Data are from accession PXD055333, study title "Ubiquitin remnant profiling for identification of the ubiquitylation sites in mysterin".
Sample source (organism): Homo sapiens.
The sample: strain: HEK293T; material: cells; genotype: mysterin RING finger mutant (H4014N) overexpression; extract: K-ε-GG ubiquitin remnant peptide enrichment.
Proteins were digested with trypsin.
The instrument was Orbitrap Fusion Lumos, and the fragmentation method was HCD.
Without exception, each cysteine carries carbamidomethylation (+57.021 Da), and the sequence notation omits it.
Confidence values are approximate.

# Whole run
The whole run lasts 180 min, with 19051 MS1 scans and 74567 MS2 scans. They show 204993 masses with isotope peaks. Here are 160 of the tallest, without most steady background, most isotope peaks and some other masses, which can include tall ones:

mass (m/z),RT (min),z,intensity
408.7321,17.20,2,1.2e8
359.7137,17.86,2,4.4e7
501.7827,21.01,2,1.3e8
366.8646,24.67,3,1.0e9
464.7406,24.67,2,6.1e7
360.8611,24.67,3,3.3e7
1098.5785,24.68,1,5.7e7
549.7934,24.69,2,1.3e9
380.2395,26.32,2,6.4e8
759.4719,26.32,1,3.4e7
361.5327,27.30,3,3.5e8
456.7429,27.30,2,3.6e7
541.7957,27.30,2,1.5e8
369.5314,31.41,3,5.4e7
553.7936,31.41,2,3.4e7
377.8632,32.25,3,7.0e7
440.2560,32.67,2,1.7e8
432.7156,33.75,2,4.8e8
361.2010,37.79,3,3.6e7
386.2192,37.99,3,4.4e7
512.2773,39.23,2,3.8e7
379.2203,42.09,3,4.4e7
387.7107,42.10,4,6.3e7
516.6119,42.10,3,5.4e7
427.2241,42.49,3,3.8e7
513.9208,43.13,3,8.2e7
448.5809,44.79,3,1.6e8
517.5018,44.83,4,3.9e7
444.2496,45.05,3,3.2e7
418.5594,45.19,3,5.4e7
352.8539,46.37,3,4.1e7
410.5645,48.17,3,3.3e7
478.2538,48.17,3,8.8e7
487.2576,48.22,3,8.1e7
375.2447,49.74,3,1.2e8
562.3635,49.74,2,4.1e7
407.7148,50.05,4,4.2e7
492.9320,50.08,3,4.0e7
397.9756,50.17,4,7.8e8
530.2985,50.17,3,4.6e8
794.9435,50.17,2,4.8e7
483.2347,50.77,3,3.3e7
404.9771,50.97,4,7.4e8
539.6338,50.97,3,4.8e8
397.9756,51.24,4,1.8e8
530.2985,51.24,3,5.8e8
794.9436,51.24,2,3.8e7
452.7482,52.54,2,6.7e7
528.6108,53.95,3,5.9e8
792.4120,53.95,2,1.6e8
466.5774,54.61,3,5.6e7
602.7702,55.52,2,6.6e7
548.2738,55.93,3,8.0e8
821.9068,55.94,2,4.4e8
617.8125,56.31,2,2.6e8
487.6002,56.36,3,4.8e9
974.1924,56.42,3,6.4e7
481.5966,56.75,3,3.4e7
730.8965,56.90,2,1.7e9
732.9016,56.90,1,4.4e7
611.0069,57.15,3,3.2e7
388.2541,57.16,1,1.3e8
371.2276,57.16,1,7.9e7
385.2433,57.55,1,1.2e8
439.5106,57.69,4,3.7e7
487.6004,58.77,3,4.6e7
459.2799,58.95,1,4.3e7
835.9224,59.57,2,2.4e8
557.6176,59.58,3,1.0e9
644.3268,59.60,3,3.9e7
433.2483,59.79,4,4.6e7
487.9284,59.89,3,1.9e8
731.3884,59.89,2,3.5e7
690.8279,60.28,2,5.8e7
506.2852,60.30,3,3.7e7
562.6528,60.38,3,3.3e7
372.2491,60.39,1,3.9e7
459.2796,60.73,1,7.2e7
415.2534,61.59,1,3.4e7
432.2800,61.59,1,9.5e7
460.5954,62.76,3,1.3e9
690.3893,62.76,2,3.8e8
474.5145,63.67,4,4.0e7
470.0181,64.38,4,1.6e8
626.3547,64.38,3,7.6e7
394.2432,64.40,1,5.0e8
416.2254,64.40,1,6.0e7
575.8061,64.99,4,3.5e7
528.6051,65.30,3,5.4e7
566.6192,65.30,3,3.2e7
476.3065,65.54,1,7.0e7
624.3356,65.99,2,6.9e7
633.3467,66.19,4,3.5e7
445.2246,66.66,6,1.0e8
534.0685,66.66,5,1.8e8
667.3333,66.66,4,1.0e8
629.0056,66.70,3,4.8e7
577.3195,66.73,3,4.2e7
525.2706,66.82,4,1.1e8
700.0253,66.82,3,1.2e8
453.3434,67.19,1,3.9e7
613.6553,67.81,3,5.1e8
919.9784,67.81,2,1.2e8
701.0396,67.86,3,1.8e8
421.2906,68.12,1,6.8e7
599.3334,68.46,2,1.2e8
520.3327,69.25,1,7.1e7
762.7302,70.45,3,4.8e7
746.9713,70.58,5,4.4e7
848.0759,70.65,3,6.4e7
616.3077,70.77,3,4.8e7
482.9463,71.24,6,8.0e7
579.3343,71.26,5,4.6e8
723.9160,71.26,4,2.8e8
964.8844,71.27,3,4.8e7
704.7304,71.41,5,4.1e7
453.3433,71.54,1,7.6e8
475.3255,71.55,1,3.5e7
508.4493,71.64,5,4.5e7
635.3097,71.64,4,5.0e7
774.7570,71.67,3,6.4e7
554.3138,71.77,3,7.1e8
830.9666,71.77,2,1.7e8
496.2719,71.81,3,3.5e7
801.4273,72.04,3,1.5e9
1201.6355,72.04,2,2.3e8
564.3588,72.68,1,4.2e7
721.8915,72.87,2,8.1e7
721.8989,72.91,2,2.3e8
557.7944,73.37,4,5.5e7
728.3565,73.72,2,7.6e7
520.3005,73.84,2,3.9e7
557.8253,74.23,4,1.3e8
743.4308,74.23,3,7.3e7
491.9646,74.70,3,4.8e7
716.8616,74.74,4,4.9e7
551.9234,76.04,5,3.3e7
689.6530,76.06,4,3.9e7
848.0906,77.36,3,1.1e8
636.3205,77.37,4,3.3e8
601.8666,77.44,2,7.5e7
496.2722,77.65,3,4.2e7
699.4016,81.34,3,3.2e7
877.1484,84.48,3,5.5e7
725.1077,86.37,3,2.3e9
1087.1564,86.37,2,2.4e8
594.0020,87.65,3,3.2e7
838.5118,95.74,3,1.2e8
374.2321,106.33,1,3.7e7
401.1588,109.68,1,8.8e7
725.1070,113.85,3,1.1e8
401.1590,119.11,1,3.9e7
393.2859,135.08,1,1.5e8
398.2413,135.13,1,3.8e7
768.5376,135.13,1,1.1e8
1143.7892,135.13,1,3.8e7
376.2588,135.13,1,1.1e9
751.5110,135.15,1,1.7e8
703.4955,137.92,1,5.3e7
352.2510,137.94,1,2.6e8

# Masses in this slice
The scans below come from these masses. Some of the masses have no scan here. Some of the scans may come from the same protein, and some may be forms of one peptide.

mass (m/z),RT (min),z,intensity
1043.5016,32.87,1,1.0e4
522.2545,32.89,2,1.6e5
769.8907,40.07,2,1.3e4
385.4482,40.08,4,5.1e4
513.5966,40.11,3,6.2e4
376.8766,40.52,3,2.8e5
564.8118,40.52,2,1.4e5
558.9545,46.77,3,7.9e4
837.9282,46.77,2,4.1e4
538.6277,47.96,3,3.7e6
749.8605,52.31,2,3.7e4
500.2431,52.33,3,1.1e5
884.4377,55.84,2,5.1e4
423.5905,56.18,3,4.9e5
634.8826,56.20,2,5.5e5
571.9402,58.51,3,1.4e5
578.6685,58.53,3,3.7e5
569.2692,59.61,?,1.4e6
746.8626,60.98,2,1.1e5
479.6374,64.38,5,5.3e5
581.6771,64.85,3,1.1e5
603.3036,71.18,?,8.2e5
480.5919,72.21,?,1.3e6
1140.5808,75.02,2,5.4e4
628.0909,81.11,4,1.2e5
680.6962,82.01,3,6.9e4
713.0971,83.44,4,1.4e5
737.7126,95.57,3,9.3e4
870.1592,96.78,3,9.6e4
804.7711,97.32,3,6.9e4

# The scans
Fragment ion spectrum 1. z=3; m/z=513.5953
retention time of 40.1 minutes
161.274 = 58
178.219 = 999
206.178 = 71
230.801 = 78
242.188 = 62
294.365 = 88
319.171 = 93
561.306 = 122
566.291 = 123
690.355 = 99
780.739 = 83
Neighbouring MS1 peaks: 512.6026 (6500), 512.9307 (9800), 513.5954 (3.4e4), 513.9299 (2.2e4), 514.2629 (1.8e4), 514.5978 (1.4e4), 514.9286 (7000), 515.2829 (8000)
Likeliest peptide: VTHVEPWEK(gg)GSR - 90%
Identified fragments:
319.171,y3
561.306,y4
566.291,b5
690.355,y5

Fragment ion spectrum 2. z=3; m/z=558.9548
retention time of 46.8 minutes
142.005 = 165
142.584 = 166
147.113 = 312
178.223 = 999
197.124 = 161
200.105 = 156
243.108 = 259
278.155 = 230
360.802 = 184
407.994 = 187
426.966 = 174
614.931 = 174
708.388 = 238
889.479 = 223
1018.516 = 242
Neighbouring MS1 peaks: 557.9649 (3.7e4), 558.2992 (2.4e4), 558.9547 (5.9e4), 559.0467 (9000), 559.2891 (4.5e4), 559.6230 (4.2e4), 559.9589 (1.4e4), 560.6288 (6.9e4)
Likeliest peptide: NQATK(gg)EQQELLMK - 90%
Identified fragments:
147.113,y1
243.108,b2
278.155,y2
889.479,y7
1018.516,y8

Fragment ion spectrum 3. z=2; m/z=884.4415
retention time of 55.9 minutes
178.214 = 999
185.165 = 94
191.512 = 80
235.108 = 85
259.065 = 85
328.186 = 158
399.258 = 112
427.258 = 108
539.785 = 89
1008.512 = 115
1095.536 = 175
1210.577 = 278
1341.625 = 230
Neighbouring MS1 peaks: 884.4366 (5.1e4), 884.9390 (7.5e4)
Likeliest peptide: IVDVMDSSQQK(gg)TFR - 90%
Identified fragments:
185.165,a2
328.186,b3
399.258,a4
427.258,b4
1008.512,y7
1095.536,y8
1210.577,y9
1341.625,y10

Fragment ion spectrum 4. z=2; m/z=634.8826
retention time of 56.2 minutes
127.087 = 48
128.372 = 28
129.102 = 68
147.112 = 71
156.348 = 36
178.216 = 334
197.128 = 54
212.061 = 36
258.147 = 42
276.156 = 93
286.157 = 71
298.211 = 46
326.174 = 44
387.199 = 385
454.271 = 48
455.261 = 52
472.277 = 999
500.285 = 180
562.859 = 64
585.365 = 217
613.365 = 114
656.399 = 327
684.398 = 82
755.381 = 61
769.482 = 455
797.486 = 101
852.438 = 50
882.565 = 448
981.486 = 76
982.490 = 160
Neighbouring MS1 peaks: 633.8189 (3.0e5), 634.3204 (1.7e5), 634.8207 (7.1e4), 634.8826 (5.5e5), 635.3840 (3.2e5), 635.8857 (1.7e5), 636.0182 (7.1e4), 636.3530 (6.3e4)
Likeliest peptide: SGK(gg)LLAIPVEK - 99%
Identified fragments:
129.102,y1-H2O
147.112,y1
197.128,int(PV)
258.147,y2-H2O
276.156,y2
298.211,int(LLA)
326.174,int(PVE)
387.199,b3
454.271,y4-H2O
472.277,y4
500.285,b4
562.859,y9^2
585.365,y5
613.365,b5
656.399,y6
684.398,b6
769.482,y7
797.486,b7
882.565,y8

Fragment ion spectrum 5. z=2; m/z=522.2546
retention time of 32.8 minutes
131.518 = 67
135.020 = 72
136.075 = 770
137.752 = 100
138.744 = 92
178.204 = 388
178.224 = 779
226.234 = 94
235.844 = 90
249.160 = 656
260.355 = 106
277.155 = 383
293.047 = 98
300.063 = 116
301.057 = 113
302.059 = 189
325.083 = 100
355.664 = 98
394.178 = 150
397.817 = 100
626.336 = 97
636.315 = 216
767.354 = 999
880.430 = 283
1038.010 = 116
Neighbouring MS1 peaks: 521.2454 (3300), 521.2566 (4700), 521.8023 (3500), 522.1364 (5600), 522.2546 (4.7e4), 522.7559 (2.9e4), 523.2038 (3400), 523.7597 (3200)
Likeliest peptide: YLMK(gg)SCK - 95%; or YLMKSCK(gg) - 5%
Too few site-determining ions to place the modification firmly.
Identified fragments (top candidate):
136.075,imm. Y
249.160,a2
277.155,b2
394.178,y3
636.315,y4
767.354,y5
880.430,y6

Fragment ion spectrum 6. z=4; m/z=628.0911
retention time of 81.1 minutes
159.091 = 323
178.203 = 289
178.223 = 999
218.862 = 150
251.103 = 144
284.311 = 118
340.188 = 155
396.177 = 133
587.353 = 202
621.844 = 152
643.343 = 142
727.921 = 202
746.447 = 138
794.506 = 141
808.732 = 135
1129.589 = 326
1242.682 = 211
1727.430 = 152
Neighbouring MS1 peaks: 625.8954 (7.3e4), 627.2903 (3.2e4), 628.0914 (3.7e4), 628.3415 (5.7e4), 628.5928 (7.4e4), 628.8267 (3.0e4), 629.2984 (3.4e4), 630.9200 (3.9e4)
Likeliest peptide: KNEGLTWPELVIGDK(gg)QGELIR - 90%
Identified fragments:
159.091,imm. W
340.188,int(PEL)
587.353,y5
621.844,y10^2
643.343,b6
727.921,y12^2
1129.589,y9
1242.682,y10

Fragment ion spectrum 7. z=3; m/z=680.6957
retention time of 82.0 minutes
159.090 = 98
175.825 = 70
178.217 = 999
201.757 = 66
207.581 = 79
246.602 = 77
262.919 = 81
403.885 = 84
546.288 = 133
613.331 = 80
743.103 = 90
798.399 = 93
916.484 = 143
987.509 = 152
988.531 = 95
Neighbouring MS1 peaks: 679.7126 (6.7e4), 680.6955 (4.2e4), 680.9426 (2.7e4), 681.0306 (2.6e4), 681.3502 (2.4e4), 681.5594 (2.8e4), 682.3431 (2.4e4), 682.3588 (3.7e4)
Likeliest peptide: NLK(gg)GGLQEVAEQLELER - 60%; or something unlisted - 40%
Identified fragments:
546.288,y4
916.484,y7
987.509,y8

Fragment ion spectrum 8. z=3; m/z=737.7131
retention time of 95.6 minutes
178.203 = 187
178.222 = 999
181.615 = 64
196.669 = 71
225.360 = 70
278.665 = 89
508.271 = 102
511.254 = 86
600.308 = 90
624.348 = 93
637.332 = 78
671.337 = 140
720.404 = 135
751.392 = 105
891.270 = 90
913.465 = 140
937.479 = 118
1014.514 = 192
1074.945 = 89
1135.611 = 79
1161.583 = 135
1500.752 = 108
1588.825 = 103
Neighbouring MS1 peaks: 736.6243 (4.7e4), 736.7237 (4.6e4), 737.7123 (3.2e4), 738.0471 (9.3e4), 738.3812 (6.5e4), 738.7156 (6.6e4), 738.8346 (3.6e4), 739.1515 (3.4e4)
Likeliest peptide: IN(deam)GQPISPELFTK(gg)YFWR - 85%; or something unlisted - 15%
Identified fragments:
508.271,y3
511.254,b5
671.337,y4
913.465,y5
937.479,b9
1014.514,y6
1161.583,y7
1500.752,y10

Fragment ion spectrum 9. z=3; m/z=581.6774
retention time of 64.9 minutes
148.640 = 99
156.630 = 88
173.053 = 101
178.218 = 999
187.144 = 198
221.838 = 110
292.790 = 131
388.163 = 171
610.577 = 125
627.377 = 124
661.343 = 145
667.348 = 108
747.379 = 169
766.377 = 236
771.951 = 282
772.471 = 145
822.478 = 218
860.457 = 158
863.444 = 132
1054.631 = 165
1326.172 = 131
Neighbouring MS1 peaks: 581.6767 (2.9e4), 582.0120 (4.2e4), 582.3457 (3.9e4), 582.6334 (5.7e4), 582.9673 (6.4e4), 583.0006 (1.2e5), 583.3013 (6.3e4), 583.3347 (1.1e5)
Likeliest peptide: VTDLFIGKK(gg)PIELR - 50%; or VTDLFIGK(gg)KPIELR - 40%
Too few site-determining ions to place the modification firmly.
Identified fragments (top candidate):
627.377,y5
771.951,y12^2
822.478,y13^2
1054.631,y8

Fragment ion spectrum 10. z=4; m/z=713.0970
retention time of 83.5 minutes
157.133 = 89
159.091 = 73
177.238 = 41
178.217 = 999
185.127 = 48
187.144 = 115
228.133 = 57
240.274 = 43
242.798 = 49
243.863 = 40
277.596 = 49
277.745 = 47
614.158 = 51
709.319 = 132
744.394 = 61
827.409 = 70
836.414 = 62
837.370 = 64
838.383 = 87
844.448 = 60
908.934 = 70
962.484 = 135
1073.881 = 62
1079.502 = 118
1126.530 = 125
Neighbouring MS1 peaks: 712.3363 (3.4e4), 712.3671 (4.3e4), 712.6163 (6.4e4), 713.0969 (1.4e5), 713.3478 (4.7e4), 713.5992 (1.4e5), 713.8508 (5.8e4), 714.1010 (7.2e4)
Likeliest peptide: IAWNLSWYHGSDNLLK(gg)QMNSETK - 60%; or something unlisted - 40%
Identified fragments:
157.133,a2
159.091,imm. W
185.127,b2
709.319,y6
837.370,y7
1079.502,y8
1126.530,y18^2

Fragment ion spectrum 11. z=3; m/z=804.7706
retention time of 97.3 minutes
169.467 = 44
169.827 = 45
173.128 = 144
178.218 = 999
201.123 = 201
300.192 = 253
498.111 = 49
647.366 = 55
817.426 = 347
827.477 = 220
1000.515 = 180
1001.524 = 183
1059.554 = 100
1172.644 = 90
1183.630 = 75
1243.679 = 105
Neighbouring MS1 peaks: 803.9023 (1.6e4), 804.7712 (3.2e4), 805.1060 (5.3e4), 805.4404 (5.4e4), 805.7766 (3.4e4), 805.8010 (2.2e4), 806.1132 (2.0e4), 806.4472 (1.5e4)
Likeliest peptide: SIVLPLSADCLALK(gg)PVSDMLR - 90%
Identified fragments:
173.128,a2
201.123,b2
300.192,b3
817.426,y7
1000.515,y17^2
1059.554,y8
1172.644,y9
1243.679,y10

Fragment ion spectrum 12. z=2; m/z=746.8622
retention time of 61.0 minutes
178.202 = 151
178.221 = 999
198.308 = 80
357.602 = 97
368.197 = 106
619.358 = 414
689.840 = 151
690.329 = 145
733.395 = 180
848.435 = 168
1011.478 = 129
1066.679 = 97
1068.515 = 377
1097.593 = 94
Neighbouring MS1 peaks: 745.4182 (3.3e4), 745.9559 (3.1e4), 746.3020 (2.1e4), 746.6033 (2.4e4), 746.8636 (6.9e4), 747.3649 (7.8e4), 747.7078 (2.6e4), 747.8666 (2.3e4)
Likeliest peptide: (pyro)-QAK(gg)GYDNPSFLR - 90%
Identified fragments:
619.358,y5
733.395,y6
848.435,y7
1011.478,y8
1068.515,y9

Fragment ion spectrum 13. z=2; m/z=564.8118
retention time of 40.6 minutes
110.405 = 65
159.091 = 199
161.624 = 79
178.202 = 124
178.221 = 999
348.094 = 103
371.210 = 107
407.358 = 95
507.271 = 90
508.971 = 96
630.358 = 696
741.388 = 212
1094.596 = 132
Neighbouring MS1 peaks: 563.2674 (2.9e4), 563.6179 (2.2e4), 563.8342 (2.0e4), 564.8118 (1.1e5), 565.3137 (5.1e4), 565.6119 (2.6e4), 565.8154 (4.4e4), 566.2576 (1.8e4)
Likeliest peptide: LAWQPK(gg)SGK - 85%; or LAWQPKSGK(gg) - 5%
Too few site-determining ions to place the modification firmly.
Identified fragments (top candidate):
159.091,imm. W
371.210,b3
630.358,y5
741.388,y6-NH3

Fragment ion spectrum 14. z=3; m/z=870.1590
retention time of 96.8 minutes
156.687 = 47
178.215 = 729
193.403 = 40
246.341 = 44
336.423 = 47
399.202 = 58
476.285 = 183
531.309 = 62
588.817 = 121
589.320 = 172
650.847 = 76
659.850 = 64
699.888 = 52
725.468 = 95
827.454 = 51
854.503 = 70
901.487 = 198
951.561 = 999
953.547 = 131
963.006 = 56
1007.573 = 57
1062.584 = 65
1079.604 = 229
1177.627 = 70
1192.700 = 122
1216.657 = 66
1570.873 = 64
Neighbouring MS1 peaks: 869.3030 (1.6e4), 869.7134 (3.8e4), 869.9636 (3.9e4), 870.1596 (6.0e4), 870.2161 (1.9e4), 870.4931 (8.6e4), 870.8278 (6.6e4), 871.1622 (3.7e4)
Likeliest peptide: GGIFK(gg)QGVPAFTVLQPEGPLAVLR - 90%
Identified fragments:
476.285,y9^2
531.309,y10-H2O^2
650.847,b12-NH3^2
699.888,b13-H2O^2
725.468,y7
854.503,y8
901.487,b8
951.561,y9
1062.584,y10-NH3
1079.604,y10
1192.700,y11
1216.657,b11

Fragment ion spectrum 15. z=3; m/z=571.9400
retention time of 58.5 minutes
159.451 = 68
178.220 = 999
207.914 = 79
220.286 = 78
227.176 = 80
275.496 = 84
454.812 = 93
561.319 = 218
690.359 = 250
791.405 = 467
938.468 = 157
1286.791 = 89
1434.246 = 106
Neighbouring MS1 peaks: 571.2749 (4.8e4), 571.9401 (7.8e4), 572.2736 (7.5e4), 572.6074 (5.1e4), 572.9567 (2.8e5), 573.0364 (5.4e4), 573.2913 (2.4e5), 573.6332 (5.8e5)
Likeliest peptide: GK(gg)GSTCAFTECILR - 90%
Identified fragments:
561.319,y4
690.359,y5
791.405,y6
938.468,y7

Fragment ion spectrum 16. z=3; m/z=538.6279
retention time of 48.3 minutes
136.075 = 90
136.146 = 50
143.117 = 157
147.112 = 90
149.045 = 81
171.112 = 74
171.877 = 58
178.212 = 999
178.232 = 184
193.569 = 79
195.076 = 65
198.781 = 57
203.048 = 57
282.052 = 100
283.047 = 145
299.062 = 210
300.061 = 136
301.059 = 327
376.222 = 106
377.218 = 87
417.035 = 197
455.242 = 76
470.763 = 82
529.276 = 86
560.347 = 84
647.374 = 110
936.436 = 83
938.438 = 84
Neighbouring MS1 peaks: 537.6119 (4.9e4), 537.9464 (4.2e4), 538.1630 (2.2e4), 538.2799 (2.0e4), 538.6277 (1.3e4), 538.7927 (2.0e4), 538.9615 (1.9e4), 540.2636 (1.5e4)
Likeliest peptide: none found

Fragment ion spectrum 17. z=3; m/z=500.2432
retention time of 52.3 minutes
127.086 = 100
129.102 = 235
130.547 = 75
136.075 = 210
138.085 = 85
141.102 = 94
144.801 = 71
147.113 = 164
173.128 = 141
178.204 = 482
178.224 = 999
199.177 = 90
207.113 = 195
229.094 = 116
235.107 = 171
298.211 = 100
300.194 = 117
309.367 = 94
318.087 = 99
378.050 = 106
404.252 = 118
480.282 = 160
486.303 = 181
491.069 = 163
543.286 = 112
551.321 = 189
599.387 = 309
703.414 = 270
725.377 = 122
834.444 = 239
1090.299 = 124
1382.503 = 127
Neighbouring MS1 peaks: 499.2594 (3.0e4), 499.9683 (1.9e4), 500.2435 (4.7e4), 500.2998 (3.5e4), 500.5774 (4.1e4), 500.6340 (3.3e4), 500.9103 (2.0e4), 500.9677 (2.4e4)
Likeliest peptide: GGNAMSFMGK(gg)GVTK - 90%
Identified fragments:
129.102,y1-H2O
147.113,y1
229.094,b3
404.252,y4
703.414,y6
834.444,y7

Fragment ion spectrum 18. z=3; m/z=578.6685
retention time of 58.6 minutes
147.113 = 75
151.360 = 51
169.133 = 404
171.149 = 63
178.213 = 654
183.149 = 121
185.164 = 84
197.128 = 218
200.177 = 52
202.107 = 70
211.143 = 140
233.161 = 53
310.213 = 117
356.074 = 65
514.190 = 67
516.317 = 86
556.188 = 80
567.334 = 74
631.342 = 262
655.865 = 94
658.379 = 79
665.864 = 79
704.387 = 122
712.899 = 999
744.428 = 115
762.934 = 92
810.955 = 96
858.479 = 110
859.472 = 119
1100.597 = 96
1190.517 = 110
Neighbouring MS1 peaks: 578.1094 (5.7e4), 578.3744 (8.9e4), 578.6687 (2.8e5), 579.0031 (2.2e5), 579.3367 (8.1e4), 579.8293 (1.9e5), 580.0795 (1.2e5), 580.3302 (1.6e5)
Likeliest peptide: IPVPVQK(gg)NIDQQIK - 99%
Identified fragments:
147.113,y1
169.133,int(PV-CO)
183.149,a2
197.128,int(PV)
211.143,b2
310.213,b3
516.317,y4
631.342,y5
655.865,y10-NH3^2
704.387,y11-NH3^2
712.899,y11^2
744.428,y6
810.955,y13^2
858.479,y7
1100.597,y8

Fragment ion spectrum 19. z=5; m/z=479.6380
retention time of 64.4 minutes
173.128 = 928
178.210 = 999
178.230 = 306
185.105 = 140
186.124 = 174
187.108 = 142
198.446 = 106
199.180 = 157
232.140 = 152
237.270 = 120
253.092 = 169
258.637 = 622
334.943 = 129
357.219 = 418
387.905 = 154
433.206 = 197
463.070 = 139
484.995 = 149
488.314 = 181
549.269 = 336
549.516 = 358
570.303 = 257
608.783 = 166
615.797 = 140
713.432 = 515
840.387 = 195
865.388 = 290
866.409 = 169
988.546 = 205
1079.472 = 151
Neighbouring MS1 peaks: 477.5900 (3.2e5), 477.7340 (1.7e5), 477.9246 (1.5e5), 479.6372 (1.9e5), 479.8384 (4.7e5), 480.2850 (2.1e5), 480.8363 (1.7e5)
Likeliest peptide: SIAADHK(gg)DLIHDVSFDFHGR - 90%
Identified fragments:
173.128,a2
185.105,y3^2
232.140,y2
258.637,y4^2
433.206,y7^2
608.783,y10^2
865.388,y7
1079.472,y9

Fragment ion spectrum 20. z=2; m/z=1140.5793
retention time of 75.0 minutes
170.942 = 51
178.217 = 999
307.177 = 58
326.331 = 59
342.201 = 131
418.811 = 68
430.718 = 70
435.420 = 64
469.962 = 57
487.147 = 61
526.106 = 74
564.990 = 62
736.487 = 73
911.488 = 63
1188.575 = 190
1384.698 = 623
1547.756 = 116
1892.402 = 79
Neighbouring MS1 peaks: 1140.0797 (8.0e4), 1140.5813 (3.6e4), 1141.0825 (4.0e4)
Likeliest peptide: unknown

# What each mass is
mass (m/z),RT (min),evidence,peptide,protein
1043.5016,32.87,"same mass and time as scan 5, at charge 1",YLMK(gg)SCK (site uncertain),CNOT7 (or a close relative)
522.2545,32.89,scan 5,YLMK(gg)SCK (site uncertain),CNOT7 (or a close relative)
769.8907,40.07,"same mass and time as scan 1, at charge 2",VTHVEPWEK(gg)GSR,PRPF38B
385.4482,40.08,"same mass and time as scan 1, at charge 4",VTHVEPWEK(gg)GSR,PRPF38B
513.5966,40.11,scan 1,VTHVEPWEK(gg)GSR,PRPF38B
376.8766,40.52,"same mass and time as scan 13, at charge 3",LAWQPK(gg)SGK (site uncertain),WDHD1
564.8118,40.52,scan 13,LAWQPK(gg)SGK (site uncertain),WDHD1
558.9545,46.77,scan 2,NQATK(gg)EQQELLMK,WDHD1
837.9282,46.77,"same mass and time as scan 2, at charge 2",NQATK(gg)EQQELLMK,WDHD1
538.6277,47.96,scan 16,unknown,-
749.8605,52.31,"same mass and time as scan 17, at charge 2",GGNAMSFMGK(gg)GVTK,RTTN
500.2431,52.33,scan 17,GGNAMSFMGK(gg)GVTK,RTTN
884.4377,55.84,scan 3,IVDVMDSSQQK(gg)TFR,WDHD1
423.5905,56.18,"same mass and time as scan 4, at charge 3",SGK(gg)LLAIPVEK,WDHD1
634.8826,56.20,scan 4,SGK(gg)LLAIPVEK,WDHD1
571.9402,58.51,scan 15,GK(gg)GSTCAFTECILR,FPGS
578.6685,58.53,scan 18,IPVPVQK(gg)NIDQQIK,PRPF38B
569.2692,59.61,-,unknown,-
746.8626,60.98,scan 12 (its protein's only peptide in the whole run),(pyro)-QAK(gg)GYDNPSFLR,ZDHHC17 (rests on one peptide)
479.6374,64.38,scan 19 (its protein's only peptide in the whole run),SIAADHK(gg)DLIHDVSFDFHGR,SEH1L (rests on one peptide)
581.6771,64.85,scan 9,VTDLFIGKK(gg)PIELR (site uncertain),RTTN
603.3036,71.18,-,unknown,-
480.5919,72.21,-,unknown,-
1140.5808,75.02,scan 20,unknown,-
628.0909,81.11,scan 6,KNEGLTWPELVIGDK(gg)QGELIR,NUDCD1
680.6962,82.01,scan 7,NLK(gg)GGLQEVAEQLELER (uncertain),"CNOT7, if the peptide is right"
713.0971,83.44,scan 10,IAWNLSWYHGSDNLLK(gg)QMNSETK (uncertain),"RTTN, if the peptide is right"
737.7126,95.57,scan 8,IN(deam)GQPISPELFTK(gg)YFWR,FPGS
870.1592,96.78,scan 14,GGIFK(gg)QGVPAFTVLQPEGPLAVLR,FPGS
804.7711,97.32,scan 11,SIVLPLSADCLALK(gg)PVSDMLR,RTTN

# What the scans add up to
- Scans 1 and 18: 2 peptides of Pre-mRNA-splicing factor 38B (PRPF38B, Q5VTL8). These scans cover residues 93-104 and 221-234 of its 546 residues.
- Scans 2, 3, 4 and 13: 4 peptides of WD repeat and HMG-box DNA-binding protein 1 (WDHD1, O75717). These scans cover residues 120-133, 192-208 and 755-767 of its 1129 residues.
- Scans 8, 14 and 15: 3 peptides of Folylpolyglutamate synthase, mitochondrial (FPGS, Q05932). These scans cover residues 106-119, 142-158 and 244-267 of its 587 residues.
- Scans 9, 11 and 17: 3 peptides of Rotatin (RTTN, Q86VV8). These scans cover residues 804-817, 1002-1022 and 1311-1324 of its 2226 residues. Scan 10 may belong here too.